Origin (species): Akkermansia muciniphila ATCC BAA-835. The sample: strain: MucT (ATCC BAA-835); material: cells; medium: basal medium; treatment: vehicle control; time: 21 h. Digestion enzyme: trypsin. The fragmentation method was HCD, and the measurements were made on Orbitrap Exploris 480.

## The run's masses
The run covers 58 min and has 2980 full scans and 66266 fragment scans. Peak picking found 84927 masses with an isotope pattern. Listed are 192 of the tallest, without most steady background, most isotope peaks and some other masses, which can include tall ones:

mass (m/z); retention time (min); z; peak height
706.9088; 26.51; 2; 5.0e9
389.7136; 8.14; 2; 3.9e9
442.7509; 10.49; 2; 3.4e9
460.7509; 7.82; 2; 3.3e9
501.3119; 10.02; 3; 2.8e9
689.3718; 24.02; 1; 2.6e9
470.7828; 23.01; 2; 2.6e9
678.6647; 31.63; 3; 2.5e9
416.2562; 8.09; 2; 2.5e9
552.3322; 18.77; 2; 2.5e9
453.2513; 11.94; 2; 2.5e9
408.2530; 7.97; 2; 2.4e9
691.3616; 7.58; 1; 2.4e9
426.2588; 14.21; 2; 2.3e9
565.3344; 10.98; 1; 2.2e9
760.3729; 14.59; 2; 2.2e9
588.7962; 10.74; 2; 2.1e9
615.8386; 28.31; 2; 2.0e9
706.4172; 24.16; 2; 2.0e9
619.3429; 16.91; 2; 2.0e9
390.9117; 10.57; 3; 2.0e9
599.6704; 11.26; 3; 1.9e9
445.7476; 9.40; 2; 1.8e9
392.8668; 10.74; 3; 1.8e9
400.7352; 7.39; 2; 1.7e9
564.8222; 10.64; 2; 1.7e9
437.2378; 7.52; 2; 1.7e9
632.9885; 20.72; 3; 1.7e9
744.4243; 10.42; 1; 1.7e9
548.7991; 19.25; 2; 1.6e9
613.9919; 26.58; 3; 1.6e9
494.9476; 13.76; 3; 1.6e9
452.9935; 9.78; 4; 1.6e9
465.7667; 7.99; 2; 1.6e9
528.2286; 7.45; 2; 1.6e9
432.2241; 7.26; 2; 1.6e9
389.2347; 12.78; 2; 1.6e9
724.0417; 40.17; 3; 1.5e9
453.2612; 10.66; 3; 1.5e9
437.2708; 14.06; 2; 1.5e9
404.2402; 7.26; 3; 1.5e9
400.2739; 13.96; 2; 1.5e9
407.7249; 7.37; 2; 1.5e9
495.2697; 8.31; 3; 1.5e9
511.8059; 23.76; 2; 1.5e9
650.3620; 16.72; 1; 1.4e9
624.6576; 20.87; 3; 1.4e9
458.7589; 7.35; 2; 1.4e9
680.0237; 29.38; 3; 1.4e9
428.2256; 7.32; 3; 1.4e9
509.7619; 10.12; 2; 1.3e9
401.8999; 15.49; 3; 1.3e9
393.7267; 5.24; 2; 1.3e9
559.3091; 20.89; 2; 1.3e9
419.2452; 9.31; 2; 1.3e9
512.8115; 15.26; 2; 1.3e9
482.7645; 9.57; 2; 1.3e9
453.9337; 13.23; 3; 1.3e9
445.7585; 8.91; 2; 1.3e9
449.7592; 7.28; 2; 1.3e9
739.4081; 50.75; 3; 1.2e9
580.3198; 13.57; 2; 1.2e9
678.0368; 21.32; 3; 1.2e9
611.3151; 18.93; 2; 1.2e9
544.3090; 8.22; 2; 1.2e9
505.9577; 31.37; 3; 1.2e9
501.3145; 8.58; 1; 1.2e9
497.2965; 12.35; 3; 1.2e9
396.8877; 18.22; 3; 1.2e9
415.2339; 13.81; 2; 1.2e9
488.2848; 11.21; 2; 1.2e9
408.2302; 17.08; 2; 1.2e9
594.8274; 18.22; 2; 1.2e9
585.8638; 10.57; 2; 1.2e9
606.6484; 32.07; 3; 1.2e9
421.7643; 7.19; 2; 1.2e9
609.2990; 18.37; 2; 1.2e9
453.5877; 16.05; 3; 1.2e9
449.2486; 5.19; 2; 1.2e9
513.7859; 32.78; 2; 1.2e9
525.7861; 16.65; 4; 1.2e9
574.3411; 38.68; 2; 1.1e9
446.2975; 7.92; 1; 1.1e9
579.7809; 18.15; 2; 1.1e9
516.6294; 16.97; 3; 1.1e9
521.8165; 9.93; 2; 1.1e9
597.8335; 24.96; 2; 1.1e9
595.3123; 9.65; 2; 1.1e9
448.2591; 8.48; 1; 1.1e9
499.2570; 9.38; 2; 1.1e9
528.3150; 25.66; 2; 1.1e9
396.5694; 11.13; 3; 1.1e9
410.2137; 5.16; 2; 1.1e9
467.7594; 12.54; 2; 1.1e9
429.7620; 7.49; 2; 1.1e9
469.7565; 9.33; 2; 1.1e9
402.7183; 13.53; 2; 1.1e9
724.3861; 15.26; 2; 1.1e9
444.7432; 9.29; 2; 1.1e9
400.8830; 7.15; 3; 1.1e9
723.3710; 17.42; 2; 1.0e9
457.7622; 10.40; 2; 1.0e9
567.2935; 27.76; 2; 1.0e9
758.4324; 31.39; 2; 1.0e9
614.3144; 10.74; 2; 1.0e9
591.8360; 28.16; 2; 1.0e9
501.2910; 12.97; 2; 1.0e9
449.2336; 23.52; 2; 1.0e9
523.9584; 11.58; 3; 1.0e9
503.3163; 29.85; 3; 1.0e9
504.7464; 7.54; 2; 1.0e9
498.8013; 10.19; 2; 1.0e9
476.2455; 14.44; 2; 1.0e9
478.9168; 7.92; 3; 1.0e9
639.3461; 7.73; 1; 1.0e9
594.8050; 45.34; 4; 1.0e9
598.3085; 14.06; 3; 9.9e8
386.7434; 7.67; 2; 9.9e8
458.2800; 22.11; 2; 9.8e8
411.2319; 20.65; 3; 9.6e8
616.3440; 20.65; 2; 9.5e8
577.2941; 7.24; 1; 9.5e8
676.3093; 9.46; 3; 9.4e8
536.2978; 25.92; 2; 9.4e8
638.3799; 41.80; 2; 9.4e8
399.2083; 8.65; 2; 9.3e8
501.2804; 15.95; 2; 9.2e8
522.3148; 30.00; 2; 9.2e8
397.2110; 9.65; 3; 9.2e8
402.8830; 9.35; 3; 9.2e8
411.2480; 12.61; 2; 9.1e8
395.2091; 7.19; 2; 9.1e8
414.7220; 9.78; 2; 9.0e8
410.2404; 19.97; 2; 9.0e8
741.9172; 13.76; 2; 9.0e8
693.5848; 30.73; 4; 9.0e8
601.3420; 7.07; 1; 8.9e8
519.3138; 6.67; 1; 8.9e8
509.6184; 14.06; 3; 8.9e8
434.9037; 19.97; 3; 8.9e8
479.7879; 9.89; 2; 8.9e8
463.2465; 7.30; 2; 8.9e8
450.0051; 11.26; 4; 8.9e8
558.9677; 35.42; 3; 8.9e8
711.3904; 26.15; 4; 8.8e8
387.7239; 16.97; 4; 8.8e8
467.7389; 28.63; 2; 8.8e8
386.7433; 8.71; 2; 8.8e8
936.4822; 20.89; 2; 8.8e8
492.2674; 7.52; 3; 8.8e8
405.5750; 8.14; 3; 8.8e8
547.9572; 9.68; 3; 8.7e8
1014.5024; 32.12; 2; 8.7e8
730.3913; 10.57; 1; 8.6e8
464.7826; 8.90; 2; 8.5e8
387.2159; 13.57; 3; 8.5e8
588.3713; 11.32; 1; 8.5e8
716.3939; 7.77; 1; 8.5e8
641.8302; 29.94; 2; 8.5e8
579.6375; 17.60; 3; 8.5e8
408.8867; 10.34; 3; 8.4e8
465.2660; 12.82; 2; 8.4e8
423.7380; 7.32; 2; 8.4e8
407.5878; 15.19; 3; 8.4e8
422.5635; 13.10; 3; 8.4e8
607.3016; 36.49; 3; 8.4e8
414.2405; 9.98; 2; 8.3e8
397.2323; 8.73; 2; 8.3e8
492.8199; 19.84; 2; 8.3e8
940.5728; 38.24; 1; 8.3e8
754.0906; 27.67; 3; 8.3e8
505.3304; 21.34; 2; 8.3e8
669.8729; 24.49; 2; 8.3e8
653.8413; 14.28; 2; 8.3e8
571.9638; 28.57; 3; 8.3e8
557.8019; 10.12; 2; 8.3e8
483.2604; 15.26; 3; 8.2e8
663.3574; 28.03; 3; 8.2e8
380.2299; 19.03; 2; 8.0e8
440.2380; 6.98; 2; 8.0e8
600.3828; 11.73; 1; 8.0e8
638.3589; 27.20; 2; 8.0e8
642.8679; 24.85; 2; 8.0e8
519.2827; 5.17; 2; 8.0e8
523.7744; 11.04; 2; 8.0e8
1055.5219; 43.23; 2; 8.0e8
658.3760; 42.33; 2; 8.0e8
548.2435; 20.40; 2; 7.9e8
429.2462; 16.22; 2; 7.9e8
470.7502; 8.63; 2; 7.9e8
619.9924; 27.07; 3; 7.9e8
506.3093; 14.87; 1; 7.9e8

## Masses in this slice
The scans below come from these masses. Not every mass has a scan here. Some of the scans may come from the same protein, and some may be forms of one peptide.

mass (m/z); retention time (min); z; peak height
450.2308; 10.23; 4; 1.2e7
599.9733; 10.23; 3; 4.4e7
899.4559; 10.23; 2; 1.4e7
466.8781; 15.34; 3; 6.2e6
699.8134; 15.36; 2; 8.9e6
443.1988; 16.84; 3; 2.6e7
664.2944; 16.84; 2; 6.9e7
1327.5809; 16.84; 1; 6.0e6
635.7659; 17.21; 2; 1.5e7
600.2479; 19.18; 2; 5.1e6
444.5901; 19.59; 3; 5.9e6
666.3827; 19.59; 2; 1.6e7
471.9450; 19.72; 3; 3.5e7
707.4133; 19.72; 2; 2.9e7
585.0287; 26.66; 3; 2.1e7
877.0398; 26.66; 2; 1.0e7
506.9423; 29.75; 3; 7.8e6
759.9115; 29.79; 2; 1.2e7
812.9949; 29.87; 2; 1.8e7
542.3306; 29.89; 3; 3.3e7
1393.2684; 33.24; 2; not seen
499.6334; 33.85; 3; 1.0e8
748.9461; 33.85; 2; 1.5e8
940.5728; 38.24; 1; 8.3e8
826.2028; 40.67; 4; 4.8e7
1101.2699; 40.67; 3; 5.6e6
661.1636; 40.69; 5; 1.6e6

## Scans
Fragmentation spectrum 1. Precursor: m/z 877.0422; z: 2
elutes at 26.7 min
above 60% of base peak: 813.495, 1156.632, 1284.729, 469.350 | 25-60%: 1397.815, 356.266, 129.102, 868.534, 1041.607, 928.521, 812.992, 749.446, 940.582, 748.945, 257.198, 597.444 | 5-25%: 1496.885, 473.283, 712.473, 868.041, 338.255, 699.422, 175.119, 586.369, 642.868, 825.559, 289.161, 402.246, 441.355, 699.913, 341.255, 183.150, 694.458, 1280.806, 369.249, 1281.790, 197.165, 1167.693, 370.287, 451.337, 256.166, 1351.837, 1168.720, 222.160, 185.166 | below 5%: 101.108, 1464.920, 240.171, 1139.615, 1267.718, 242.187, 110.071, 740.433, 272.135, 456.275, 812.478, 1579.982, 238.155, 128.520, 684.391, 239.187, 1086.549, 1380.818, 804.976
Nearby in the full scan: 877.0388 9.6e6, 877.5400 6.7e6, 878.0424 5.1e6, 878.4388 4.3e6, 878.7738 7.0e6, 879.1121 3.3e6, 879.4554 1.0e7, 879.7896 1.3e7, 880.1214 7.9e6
Best hit: KKVIKDLDNLLALNR [high]
Protein: Uncharacterized protein (Amuc_1910, B2UNK8)
Peak labels: y7 813.495, y10 1156.632, y11 1284.729, b4 469.350, y12 1397.815, b3 356.266, parent-NH3²⁺ 868.534, y9 1041.607, y8 928.521, y14²⁺ 812.992, y13²⁺+i 749.446, b8 940.582, y13²⁺ 748.945, b2 257.198, b5 597.444, y13 1496.885, y4 473.283, b6 712.473, parent-H2O²⁺ 868.041, b3-H2O 338.255, y1 175.119, y5 586.369, y11²⁺ 642.868, b7 825.559, y2 289.161, y3 402.246, a4 441.355, int KVI 341.255, b6-H2O 694.458, b11 1280.806, b4-H2O 451.337, b12 1351.837, a1 101.108, b13 1464.920, b2-NH3 240.171, y10-NH3 1139.615, int IK 242.187, y13-NH3²⁺ 740.433, y2-NH3 272.135, b2-H2O 239.187

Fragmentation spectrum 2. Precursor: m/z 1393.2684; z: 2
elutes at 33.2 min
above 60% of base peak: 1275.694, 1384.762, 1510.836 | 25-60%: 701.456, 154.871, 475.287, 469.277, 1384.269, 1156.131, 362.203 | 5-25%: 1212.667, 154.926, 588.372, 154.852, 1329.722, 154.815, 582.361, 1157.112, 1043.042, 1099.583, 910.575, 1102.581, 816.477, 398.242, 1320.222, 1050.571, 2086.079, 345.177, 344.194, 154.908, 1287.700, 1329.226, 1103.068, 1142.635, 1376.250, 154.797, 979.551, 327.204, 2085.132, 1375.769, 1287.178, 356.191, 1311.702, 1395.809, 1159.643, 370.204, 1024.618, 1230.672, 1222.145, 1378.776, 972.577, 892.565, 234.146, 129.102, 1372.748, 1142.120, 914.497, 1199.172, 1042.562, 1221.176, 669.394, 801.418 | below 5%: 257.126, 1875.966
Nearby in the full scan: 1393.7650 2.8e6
Best hit: VINAAISKLNSAGRDPGAAYDLLIQSK [high]
Protein: Uncharacterized protein (Amuc_1910, B2UNK8)
Peak labels: y12 1275.694, parent-NH3²⁺ 1384.762, b15 1510.836, y6 701.456, y4 475.287, b5 469.277, parent-H2O²⁺ 1384.269, b23²⁺ 1156.131, y3 362.203, b24²⁺ 1212.667, y5 588.372, b6 582.361, b21²⁺ 1043.042, b22²⁺ 1099.583, b9 910.575, y21²⁺ 1102.581, y7 816.477, b4 398.242, b26²⁺ 1320.222, y3-NH3 345.177, y3-H2O 344.194, y8 979.551, b3 327.204, y25²⁺ 1287.178, b26-NH3²⁺ 1311.702, b14 1395.809, b10 1024.618, b14-NH3 1378.776, b9-H2O 892.565, y2 234.146, y1-H2O 129.102, y24-H2O²⁺ 1221.176, b7 669.394, int NAA 257.126, y18 1875.966

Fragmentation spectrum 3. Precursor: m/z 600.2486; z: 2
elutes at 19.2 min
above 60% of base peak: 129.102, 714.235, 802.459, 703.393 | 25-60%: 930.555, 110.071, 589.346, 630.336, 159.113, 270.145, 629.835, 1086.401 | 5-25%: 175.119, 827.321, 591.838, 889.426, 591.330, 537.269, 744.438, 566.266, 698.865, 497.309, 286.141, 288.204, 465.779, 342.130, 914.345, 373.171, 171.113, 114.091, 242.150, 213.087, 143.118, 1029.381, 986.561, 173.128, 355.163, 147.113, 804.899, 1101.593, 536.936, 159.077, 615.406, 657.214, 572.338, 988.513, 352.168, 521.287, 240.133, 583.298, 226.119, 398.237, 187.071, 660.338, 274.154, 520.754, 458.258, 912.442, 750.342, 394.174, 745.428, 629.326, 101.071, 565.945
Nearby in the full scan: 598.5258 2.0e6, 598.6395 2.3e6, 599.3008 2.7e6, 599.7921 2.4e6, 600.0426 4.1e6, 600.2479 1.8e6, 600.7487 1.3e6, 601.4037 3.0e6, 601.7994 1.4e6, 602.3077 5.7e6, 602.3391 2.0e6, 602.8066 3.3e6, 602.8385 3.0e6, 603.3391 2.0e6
Best hit: LGDSLGCGCSCGK [high]
Protein: Glyceraldehyde-3-phosphate dehydrogenase (Amuc_1417, B2UKW7)
Peak labels: y1-H2O 129.102, y8 714.235, y12 1086.401, y9 827.321, b3 286.141, y10 914.345, b4 373.171, b2 171.113, a2 143.118, y11 1029.381, b4-H2O 355.163, y1 147.113, y7 657.214, y4 394.174

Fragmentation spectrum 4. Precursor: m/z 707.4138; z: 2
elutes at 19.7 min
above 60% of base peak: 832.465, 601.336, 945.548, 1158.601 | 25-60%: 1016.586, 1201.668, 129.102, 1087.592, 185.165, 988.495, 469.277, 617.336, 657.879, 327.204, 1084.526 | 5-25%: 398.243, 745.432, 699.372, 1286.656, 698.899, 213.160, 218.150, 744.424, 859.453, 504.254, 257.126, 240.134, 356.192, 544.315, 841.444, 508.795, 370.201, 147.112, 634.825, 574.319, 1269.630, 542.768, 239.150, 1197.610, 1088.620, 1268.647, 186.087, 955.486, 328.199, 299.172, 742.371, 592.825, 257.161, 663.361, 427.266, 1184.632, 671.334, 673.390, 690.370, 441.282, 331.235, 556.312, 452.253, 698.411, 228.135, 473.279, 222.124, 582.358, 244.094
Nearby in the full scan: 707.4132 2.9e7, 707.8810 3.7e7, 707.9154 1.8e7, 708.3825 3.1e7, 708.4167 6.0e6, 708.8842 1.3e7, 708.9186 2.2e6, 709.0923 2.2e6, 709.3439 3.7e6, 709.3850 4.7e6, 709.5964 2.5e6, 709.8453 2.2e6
Relative to scan 2, the neutral mass is about 1371.71 Da lighter. Shared peaks include scan 2's b3, b4, b5 and b6. Shifted by that mass, divided by the ion's charge: scan 2's y18 to 504.254 (y5 here), y25²⁺ to 601.336 (y12²⁺ here).
Best hit: VINAAISKLNSAGR [high]
Protein: Uncharacterized protein (Amuc_1910, B2UNK8)
Peak labels: y8 832.465, y12²⁺ 601.336, y9 945.548, y10 1016.586, y12 1201.668, a2 185.165, b5 469.277, y6 617.336, y13²⁺ 657.879, b3 327.204, b4 398.243, y7 745.432, parent-NH3²⁺ 698.899, b2 213.160, y5 504.254, int NAA 257.126, y11²⁺ 544.315, y10²⁺ 508.795, int NA 186.087, int INA 299.172, y12-NH3²⁺ 592.825, y12-NH3 1184.632, a5 441.282, b5-NH3 452.253, parent-H2O²⁺ 698.411, int IN 228.135, y9²⁺ 473.279, b6 582.358
Apparently also in the isolation window: KQAVEDAVNEIAK (2+), giving y1 147.112, y2 218.150, b2 257.161, b3 328.199, y3 331.235, b4 427.266, b5 556.312, y5 574.319, b6 671.334, y6 673.390, b7 742.371, y7 744.424, b8 841.444, y8 859.453, b9 955.486, y9 988.495, b10 1084.526, y11 1158.601, b11 1197.610, b12 1268.647, y12 1286.656

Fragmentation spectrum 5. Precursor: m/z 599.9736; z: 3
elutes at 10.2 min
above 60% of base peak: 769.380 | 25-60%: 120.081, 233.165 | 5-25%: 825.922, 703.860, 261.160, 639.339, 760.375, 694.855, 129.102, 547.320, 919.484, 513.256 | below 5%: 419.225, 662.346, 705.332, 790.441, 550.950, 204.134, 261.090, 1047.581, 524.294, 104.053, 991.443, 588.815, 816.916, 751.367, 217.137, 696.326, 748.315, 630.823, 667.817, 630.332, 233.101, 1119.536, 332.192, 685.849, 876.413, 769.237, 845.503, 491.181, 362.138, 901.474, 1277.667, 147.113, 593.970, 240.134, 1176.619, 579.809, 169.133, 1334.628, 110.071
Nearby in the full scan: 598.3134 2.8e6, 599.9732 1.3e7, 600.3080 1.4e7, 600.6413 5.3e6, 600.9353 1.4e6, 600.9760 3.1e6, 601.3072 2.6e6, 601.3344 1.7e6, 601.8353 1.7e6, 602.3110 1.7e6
Best hit: FLMETEKEKDKSQGK [high]
Protein: Uncharacterized protein (Amuc_1910, B2UNK8)
Peak labels: y13²⁺ 769.380, immonium F 120.081, a2 233.165, y14²⁺ 825.922, y12²⁺ 703.860, b2 261.160, y11²⁺ 639.339, y13-H2O²⁺ 760.375, y12-H2O²⁺ 694.855, y1-H2O 129.102, y5 547.320, y8 919.484, y13³⁺ 513.256, y4 419.225, y6 662.346, y7 790.441, y14³⁺ 550.950, y2 204.134, int ME 261.090, y9 1047.581, y9²⁺ 524.294, immonium M 104.053, b8-NH3 991.443, y10²⁺ 588.815, y14-H2O²⁺ 816.916, y11-NH3²⁺ 630.823, y11-H2O²⁺ 630.332, b9-NH3 1119.536, y3 332.192, int METE 491.181, int MET 362.138, y8-H2O 901.474, y11 1277.667, y1 147.113, parent-H2O³⁺ 593.970, y10 1176.619, y10-H2O²⁺ 579.809

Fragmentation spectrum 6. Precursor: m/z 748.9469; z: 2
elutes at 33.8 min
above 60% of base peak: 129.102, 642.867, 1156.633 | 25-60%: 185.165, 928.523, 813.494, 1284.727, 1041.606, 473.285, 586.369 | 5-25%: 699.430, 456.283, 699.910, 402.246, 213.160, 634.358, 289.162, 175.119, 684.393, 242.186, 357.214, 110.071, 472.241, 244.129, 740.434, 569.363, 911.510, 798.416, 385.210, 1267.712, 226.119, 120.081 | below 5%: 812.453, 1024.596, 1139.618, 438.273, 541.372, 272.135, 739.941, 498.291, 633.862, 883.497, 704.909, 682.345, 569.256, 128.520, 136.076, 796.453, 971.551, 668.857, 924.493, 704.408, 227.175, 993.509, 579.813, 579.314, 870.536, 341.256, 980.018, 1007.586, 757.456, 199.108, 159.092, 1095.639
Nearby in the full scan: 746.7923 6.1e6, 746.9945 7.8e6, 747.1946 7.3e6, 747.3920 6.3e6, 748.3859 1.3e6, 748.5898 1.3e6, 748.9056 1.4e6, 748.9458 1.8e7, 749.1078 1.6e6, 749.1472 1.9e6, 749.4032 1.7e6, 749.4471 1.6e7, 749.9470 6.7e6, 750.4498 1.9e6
Against scan 1, this peptide measures about 256.19 Da lighter. Recurring here: scan 1's y4, y5, y7, y8, y9, y10, y11 and y11²⁺. Moved by the same mass: scan 1's b4 to 213.160 (b2 here), b5 to 341.256 (b3 here), b6 to 456.283 (b4 here), b7 to 569.363 (b5 here), b8 to 684.393 (b6 here).
Best hit: VIKDLDNLLALNR [high]
Protein: Uncharacterized protein (Amuc_1910, B2UNK8)
Peak labels: y11²⁺ 642.867, y10 1156.633, a2 185.165, y8 928.523, y7 813.494, y11 1284.727, y9 1041.606, y4 473.285, y5 586.369, b4 456.283, y3 402.246, b2 213.160, y11-NH3²⁺ 634.358, y2 289.162, y1 175.119, b6 684.393, int IK 242.186, int IKD 357.214, int KDLD 472.241, int KD 244.129, parent-NH3²⁺ 740.434, b5 569.363, y11-NH3 1267.712, b9 1024.596, b4-H2O 438.273, a5 541.372, y2-NH3 272.135, parent-H2O²⁺ 739.941, y11-H2O²⁺ 633.862, int LL 227.175, b3 341.256, b9-NH3 1007.586, b10 1095.639

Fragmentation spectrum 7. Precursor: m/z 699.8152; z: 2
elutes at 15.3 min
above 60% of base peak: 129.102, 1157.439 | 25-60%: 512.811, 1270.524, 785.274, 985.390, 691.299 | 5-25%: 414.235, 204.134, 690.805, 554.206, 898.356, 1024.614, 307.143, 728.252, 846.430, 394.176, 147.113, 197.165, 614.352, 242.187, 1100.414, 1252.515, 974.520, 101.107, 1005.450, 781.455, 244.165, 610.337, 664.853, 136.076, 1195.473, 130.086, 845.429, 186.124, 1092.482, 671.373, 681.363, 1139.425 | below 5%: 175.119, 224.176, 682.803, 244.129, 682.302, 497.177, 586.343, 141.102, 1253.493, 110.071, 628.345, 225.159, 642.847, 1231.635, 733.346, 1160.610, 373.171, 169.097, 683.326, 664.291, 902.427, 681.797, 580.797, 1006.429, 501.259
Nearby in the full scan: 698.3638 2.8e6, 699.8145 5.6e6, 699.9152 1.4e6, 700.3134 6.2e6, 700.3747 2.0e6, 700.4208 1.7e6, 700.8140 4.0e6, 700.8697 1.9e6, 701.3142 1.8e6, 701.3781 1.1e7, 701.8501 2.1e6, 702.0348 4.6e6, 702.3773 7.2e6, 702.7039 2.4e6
Best hit: KLGDSLGC[Propionamide]GCSCGK [fairly high]
Protein: Glyceraldehyde-3-phosphate dehydrogenase (Amuc_1417, B2UKW7)
Peak labels: y1-H2O 129.102, y12 1157.439, y13 1270.524, y8 785.274, y10 985.390, parent-NH3²⁺ 691.299, b4 414.235, y2 204.134, parent-H2O²⁺ 690.805, y6 554.206, y9 898.356, y3 307.143, y7 728.252, y4 394.176, y1 147.113, b6 614.352, b2 242.187, y11 1100.414, b13 1252.515, a1 101.107, b10 1005.450, y1-NH3 130.086, y2-H2O 186.124, b11 1092.482, b7 671.373, y12-H2O 1139.425, b2-H2O 224.176, y13-NH3 1253.493, b2-NH3 225.159, int LGDS 373.171

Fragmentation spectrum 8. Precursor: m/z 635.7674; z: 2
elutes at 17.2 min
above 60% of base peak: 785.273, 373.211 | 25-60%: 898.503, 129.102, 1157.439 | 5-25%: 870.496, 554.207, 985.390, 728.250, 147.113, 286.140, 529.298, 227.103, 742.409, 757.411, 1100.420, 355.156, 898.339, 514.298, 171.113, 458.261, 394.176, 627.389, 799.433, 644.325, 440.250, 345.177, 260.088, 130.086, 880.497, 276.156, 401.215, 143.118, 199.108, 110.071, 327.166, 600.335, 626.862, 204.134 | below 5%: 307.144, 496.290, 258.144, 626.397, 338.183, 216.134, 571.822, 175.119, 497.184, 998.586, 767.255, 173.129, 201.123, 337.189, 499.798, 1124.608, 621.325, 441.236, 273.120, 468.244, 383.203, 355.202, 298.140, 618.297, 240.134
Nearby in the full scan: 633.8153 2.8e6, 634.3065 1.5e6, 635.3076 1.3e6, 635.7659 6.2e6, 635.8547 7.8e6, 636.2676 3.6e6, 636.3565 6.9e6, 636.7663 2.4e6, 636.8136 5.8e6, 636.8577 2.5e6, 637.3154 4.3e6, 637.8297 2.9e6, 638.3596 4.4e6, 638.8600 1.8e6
Relative to scan 3, this peptide measures about 71.04 Da heavier. Recurring here: scan 3's b2, b3, y1 and y4. Moved by the same mass: scan 3's y7 to 728.250, y8 to 785.273, y10 to 985.390, y11 to 1100.420, y12 to 1157.439.
Best hit: LGDSLGC[Propionamide]GCSCGK [fairly high]
Protein: Glyceraldehyde-3-phosphate dehydrogenase (Amuc_1417, B2UKW7)
Peak labels: y8 785.273, y1-H2O 129.102, y12 1157.439, y6 554.207, y10 985.390, y7 728.250, y1 147.113, b3 286.140, y11 1100.420, b2 171.113, y4 394.176, int GDS 260.088, y1-NH3 130.086, a2 143.118, y2 204.134, y3 307.144, a3 258.144, y5 497.184, int SL-CO 173.129, int SL 201.123, b5-H2O 468.244

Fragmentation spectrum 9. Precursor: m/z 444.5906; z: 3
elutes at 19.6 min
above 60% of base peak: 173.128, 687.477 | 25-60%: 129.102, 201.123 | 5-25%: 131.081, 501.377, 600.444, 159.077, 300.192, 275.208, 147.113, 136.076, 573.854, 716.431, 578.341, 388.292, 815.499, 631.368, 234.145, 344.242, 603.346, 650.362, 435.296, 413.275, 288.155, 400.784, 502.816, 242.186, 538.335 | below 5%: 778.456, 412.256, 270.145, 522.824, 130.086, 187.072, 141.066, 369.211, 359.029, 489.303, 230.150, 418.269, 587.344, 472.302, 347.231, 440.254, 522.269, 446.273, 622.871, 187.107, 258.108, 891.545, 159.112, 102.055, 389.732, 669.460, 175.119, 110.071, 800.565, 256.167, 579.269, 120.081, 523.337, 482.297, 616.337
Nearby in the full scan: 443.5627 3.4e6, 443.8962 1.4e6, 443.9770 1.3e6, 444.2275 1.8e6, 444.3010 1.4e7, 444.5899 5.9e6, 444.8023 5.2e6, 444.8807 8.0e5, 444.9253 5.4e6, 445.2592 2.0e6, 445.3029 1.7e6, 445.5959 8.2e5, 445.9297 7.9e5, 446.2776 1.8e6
Best hit: SAETKVINAAISK [high]
Protein: Uncharacterized protein (Amuc_1910, B2UNK8)
Peak labels: y1-H2O 129.102, y4-NH3²⁺ 201.123, a2 131.081, b2 159.077, y1 147.113, y7 716.431, y11-H2O²⁺ 578.341, y8 815.499, y2 234.145, y6 603.346, y10²⁺ 522.824, y1-NH3 130.086, b2-H2O 141.066, y5 489.303, y4 418.269, y11²⁺ 587.344, y9²⁺ 472.302, y3 347.231, y12²⁺ 622.871, immonium E 102.055, int AAI 256.167
Apparently also in the isolation window: SLSVLLKK (2+), giving y2 275.208, b3 288.155, y3 388.292, y4 501.377, y5 600.444, y6 687.477, y7 800.565

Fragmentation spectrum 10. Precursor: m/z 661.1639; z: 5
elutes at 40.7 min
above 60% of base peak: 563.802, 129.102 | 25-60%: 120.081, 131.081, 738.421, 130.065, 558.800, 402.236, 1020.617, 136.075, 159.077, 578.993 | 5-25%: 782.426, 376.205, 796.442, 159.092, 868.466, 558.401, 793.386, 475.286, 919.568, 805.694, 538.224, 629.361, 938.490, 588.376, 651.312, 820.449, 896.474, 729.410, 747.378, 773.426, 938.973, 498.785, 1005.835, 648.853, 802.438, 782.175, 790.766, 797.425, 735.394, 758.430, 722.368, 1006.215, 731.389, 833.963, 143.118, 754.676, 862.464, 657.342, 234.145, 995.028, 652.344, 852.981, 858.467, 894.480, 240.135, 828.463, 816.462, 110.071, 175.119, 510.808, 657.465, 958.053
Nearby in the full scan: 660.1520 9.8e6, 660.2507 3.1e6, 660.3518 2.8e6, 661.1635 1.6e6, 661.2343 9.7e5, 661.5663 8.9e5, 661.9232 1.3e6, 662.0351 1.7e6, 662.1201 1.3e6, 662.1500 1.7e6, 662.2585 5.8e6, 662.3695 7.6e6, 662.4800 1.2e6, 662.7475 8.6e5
Against scan 2, the neutral mass is about 516.26 Da heavier. Recurring here: that scan's y2, y4 and y5.
Best hit: SAETKVINAAISKLNSAGRDPGAAYDLLIQSK [fairly high]
Protein: Uncharacterized protein (Amuc_1910, B2UNK8)
Peak labels: y1-H2O 129.102, a2 131.081, immonium Y 136.075, b2 159.077, y4 475.286, y18²⁺ 938.490, y5 588.376, y24³⁺ 820.449, b9-H2O 896.474, b7 729.410, b13-NH3²⁺ 648.853, y15²⁺ 802.438, y21³⁺ 735.394, y2 234.145, y19²⁺ 995.028, y25³⁺ 858.467

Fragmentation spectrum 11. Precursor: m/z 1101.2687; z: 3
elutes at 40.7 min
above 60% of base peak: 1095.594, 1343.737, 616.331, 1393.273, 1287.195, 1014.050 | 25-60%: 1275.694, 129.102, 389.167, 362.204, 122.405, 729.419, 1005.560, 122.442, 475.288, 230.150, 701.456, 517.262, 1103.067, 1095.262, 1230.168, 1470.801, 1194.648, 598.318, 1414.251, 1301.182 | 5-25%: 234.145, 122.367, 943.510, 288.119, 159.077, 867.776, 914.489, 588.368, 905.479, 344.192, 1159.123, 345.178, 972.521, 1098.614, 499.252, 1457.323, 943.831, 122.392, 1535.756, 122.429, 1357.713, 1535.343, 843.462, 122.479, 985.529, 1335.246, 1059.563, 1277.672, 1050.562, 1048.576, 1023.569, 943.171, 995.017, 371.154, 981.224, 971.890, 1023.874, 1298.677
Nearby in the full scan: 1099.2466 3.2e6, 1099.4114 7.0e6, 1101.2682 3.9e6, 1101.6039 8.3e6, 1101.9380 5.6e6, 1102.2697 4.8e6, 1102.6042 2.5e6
The same neutral mass as scan 10, in a different charge state and at about the same time. The peaks in common include that scan's b2, b7, y2, y4, y5 and y19²⁺.
Best hit: SAETKVINAAISKLNSAGRDPGAAYDLLIQSK [high]
Protein: Uncharacterized protein (Amuc_1910, B2UNK8)
Peak labels: parent-NH3³⁺ 1095.594, y26²⁺ 1343.737, b6 616.331, y27²⁺ 1393.273, y25²⁺ 1287.195, b20²⁺ 1014.050, y12 1275.694, y1-H2O 129.102, b4 389.167, y3 362.204, b7 729.419, y29³⁺ 1005.560, y4 475.288, int TK 230.150, y6 701.456, b5 517.262, parent-H2O³⁺ 1095.262, y24²⁺ 1230.168, b29²⁺ 1470.801, y23²⁺ 1194.648, b6-H2O 598.318, b28²⁺ 1414.251, b26²⁺ 1301.182, y2 234.145, b3 288.119, b2 159.077, b9 914.489, y5 588.368, y3-H2O 344.192, y22²⁺ 1159.123, y3-NH3 345.178, b11 1098.614, b5-H2O 499.252, y28²⁺ 1457.323, b27²⁺ 1357.713, b8 843.462, b10 985.529, y30³⁺ 1048.576, y19²⁺ 995.017, b4-H2O 371.154

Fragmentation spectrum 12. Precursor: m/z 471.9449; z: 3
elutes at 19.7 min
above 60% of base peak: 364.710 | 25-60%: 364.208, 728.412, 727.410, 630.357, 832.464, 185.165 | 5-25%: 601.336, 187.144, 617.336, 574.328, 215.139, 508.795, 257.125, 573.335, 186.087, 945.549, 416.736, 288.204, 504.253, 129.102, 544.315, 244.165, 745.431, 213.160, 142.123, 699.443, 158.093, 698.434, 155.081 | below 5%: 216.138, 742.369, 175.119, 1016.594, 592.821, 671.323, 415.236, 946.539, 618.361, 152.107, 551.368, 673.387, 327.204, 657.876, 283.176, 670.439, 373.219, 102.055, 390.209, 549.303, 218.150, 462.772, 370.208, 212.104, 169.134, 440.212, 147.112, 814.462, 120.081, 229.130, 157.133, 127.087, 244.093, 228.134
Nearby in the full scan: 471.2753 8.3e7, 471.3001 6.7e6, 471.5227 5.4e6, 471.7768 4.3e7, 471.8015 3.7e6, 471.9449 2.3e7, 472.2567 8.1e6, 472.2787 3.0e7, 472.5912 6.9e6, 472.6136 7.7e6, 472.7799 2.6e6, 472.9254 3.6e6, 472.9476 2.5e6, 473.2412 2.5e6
The same neutral mass as scan 4, at another charge and at about the same time. Shared peaks include that scan's y7, y8, y9, y10, y10²⁺, y11²⁺, y12²⁺ and y13²⁺.
Best hit: VINAAISKLNSAGR [high]
Protein: Uncharacterized protein (Amuc_1910, B2UNK8)
Peak labels: y7-NH3²⁺ 364.710, y7-NH3 728.412, y8 832.464, a2 185.165, y12²⁺ 601.336, y6 617.336, y10²⁺ 508.795, int NAA 257.125, int NA 186.087, y9 945.549, y8²⁺ 416.736, y5 504.253, y11²⁺ 544.315, y7 745.431, b2 213.160, y1-NH3 158.093, y1 175.119, y10 1016.594, y12-NH3²⁺ 592.821, b3 327.204, y13²⁺ 657.876, y7²⁺ 373.219, y4 390.209, int INAA 370.208, int IN 228.134

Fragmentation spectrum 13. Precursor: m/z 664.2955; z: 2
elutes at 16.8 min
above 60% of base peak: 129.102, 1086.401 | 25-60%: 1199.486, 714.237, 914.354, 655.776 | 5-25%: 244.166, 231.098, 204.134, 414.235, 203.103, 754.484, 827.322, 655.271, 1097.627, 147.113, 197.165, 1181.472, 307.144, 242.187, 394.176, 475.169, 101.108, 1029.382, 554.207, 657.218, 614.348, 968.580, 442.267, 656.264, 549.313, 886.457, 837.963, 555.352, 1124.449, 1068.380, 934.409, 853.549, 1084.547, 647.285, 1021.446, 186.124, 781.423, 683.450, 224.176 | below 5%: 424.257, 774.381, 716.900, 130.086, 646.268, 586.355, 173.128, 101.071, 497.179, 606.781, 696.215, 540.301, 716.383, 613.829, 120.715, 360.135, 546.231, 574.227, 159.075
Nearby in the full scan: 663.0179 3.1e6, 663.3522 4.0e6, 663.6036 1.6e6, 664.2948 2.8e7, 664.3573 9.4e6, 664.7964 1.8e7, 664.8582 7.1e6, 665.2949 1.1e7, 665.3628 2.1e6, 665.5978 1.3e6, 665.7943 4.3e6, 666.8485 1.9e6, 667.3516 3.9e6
Relative to scan 7, this peptide measures about 71.04 Da lighter. Shared peaks include that scan's b2, b4, b6, y1, y2, y3, y4 and y6. Shifted by that mass: that scan's b10 to 934.409, b11 to 1021.446, b13 to 1181.472, y7 to 657.218, y8 to 714.237.
Best hit: KLGDSLGCGCSCGK [high]
Protein: Glyceraldehyde-3-phosphate dehydrogenase (Amuc_1417, B2UKW7)
Peak labels: y1-H2O 129.102, y12 1086.401, y13 1199.486, y8 714.237, y10 914.354, parent-NH3²⁺ 655.776, y2 204.134, b4 414.235, y9 827.322, y1 147.113, b13 1181.472, y3 307.144, b2 242.187, y4 394.176, a1 101.108, y11 1029.382, y6 554.207, y7 657.218, b6 614.348, b12 1124.449, b10 934.409, b11 1021.446, y2-H2O 186.124, b2-H2O 224.176, b8 774.381, y1-NH3 130.086, a6 586.355
Apparently also in the isolation window: TEEDVAKLPTPK (2+), giving b2 231.098, y2 244.166, y4 442.267, b4 475.169, y5 555.352, y6 683.450, y7 754.484, y8 853.549, b8 886.457, y9 968.580, b10 1084.547, y10 1097.627

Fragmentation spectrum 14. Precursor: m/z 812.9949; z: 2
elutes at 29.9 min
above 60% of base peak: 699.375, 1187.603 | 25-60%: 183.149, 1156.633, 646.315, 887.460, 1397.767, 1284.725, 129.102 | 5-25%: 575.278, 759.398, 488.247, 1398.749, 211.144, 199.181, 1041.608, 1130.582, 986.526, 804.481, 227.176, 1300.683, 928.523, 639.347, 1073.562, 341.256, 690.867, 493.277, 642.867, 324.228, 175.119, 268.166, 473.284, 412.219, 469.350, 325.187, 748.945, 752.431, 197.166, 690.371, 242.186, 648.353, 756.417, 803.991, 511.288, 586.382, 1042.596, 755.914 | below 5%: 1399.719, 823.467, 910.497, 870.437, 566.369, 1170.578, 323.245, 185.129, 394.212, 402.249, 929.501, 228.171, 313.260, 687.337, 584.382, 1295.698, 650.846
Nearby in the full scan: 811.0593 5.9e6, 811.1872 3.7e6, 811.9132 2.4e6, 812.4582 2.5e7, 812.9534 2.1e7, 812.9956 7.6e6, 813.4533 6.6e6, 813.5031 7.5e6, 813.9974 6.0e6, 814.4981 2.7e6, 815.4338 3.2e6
Relative to scan 1, this peptide measures about 128.09 Da lighter. Shared peaks include scan 1's y3, y4, y8, y9, y10, y11, y11²⁺ and y13²⁺. Shifted by that mass: scan 1's b3 to 228.171 (b2 here), b4 to 341.256 (b3 here), b5 to 469.350 (b4 here), b6 to 584.382 (b5 here).
Best hit: KVIKDLDNLLALNR [high]
Protein: Uncharacterized protein (Amuc_1910, B2UNK8)
Peak labels: y10 1156.633, y11 1284.725, b2-NH3 211.144, y9 1041.608, parent-NH3²⁺ 804.481, y8 928.523, b3 341.256, y11²⁺ 642.867, b3-NH3 324.228, y1 175.119, y4 473.284, b4 469.350, y13²⁺ 748.945, parent-H2O²⁺ 803.991, b5-H2O 566.369, b3-H2O 323.245, y3 402.249, b2 228.171, a3 313.260, b5 584.382
Apparently also in the isolation window: LLPIGGSVQIASPSER (2+), giving b2 227.176, y4 488.247, y5 575.278, y6 646.315, y7 759.398, y8 887.460, y9 986.526, y10 1073.562, y11 1130.582, y12 1187.603, y13 1300.683

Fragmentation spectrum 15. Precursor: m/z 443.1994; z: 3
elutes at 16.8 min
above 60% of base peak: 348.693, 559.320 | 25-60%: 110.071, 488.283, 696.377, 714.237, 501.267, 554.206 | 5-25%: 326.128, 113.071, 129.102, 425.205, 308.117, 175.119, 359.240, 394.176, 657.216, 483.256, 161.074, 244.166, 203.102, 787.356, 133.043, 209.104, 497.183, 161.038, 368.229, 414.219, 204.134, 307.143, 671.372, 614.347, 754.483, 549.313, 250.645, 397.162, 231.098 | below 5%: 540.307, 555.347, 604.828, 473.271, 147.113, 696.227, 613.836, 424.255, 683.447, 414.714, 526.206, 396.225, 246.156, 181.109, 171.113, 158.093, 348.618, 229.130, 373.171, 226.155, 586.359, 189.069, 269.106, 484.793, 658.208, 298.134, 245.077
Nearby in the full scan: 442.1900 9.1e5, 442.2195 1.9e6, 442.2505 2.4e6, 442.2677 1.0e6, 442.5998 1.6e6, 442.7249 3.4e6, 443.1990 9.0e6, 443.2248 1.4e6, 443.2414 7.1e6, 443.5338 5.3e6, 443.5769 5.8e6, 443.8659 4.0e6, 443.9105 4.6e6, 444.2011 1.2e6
Same neutral mass as scan 13, in a different charge state and at about the same time. Shared peaks include scan 13's b6, y1, y2, y3, y4, y6, y7 and y8.
Best hit: KLGDSLGCGCSCGK [high]
Protein: Glyceraldehyde-3-phosphate dehydrogenase (Amuc_1417, B2UKW7)
Peak labels: y8 714.237, b5 501.267, y6 554.206, y1-H2O 129.102, y4 394.176, y7 657.216, b5-H2O 483.256, y5 497.183, y2 204.134, y3 307.143, b7 671.372, b6 614.347, a5 473.271, y1 147.113, y8-H2O 696.227, b4-H2O 396.225, y8-H2O²⁺ 348.618, int LGDS 373.171, a6 586.359

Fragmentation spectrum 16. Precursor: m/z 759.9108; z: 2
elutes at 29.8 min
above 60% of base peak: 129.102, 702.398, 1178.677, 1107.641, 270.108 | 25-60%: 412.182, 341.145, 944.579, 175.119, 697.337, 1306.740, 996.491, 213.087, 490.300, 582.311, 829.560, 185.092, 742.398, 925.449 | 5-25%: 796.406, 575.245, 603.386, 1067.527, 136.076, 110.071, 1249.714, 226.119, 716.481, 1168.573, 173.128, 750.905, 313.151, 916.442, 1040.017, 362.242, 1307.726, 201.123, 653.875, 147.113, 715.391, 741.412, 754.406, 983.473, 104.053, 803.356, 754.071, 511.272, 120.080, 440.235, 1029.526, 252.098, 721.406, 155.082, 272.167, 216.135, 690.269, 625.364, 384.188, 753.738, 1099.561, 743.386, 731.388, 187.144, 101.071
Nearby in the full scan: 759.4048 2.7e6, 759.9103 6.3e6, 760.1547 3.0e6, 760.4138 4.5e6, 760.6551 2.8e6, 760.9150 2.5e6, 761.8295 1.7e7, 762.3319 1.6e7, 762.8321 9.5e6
Best hit: DPGAAYDLLIQSKK [high]
Protein: Uncharacterized protein (Amuc_1910, B2UNK8)
Peak labels: y1-H2O 129.102, y13²⁺ 702.398, y10 1178.677, y9 1107.641, b3 270.108, b5 412.182, b4 341.145, y8 944.579, y12 1306.740, b2 213.087, y4 490.300, a2 185.092, b6 575.245, y5 603.386, immonium Y 136.076, y11 1249.714, int PGA 226.119, parent-H2O²⁺ 750.905, a4 313.151, b9 916.442, y3 362.242, y12²⁺ 653.875, y1 147.113, b8 803.356, b10 1029.526, b3-H2O 252.098, int PG 155.082, int SK 216.135, b7 690.269, y11²⁺ 625.364, a5 384.188, immonium Q 101.071

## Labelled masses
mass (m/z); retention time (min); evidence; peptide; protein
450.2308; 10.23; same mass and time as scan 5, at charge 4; FLMETEKEKDKSQGK; Uncharacterized protein (B2UNK8)
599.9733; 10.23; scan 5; FLMETEKEKDKSQGK; Uncharacterized protein (B2UNK8)
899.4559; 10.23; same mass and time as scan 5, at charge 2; FLMETEKEKDKSQGK; Uncharacterized protein (B2UNK8)
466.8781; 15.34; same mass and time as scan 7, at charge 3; KLGDSLGC[Propionamide]GCSCGK; Glyceraldehyde-3-phosphate dehydrogenase (B2UKW7)
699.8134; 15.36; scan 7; KLGDSLGC[Propionamide]GCSCGK; Glyceraldehyde-3-phosphate dehydrogenase (B2UKW7)
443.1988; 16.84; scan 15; KLGDSLGCGCSCGK; Glyceraldehyde-3-phosphate dehydrogenase (B2UKW7)
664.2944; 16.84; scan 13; KLGDSLGCGCSCGK; Glyceraldehyde-3-phosphate dehydrogenase (B2UKW7)
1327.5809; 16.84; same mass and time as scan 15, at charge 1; KLGDSLGCGCSCGK; Glyceraldehyde-3-phosphate dehydrogenase (B2UKW7)
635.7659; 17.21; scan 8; LGDSLGC[Propionamide]GCSCGK; Glyceraldehyde-3-phosphate dehydrogenase (B2UKW7)
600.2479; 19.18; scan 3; LGDSLGCGCSCGK; Glyceraldehyde-3-phosphate dehydrogenase (B2UKW7)
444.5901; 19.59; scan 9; SAETKVINAAISK; Uncharacterized protein (B2UNK8)
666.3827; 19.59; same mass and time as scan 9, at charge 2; SAETKVINAAISK; Uncharacterized protein (B2UNK8)
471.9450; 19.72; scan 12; VINAAISKLNSAGR; Uncharacterized protein (B2UNK8)
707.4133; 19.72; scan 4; VINAAISKLNSAGR; Uncharacterized protein (B2UNK8)
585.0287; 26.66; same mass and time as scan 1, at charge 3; KKVIKDLDNLLALNR; Uncharacterized protein (B2UNK8)
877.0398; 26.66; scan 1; KKVIKDLDNLLALNR; Uncharacterized protein (B2UNK8)
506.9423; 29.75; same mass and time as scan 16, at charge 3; DPGAAYDLLIQSKK; Uncharacterized protein (B2UNK8)
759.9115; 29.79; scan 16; DPGAAYDLLIQSKK; Uncharacterized protein (B2UNK8)
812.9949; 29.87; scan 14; KVIKDLDNLLALNR; Uncharacterized protein (B2UNK8)
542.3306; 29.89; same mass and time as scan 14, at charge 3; KVIKDLDNLLALNR; Uncharacterized protein (B2UNK8)
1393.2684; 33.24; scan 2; VINAAISKLNSAGRDPGAAYDLLIQSK; Uncharacterized protein (B2UNK8)
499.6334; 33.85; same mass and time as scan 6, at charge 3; VIKDLDNLLALNR; Uncharacterized protein (B2UNK8)
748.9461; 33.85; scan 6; VIKDLDNLLALNR; Uncharacterized protein (B2UNK8)
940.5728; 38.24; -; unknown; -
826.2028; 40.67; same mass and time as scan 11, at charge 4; SAETKVINAAISKLNSAGRDPGAAYDLLIQSK; Uncharacterized protein (B2UNK8)
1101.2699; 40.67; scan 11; SAETKVINAAISKLNSAGRDPGAAYDLLIQSK; Uncharacterized protein (B2UNK8)
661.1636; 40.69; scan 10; SAETKVINAAISKLNSAGRDPGAAYDLLIQSK; Uncharacterized protein (B2UNK8)

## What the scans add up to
- Scans 1, 2, 4, 5, 6, 9, 10, 11, 12, 14 and 16: 9 peptides of Uncharacterized protein (Amuc_1910, B2UNK8). These scans cover residues 30-92 of its 426 residues.
- Scans 3, 7, 8, 13 and 15: 2 peptides of Glyceraldehyde-3-phosphate dehydrogenase (Amuc_1417, B2UKW7). These scans cover residues 328-341 of its 341 residues.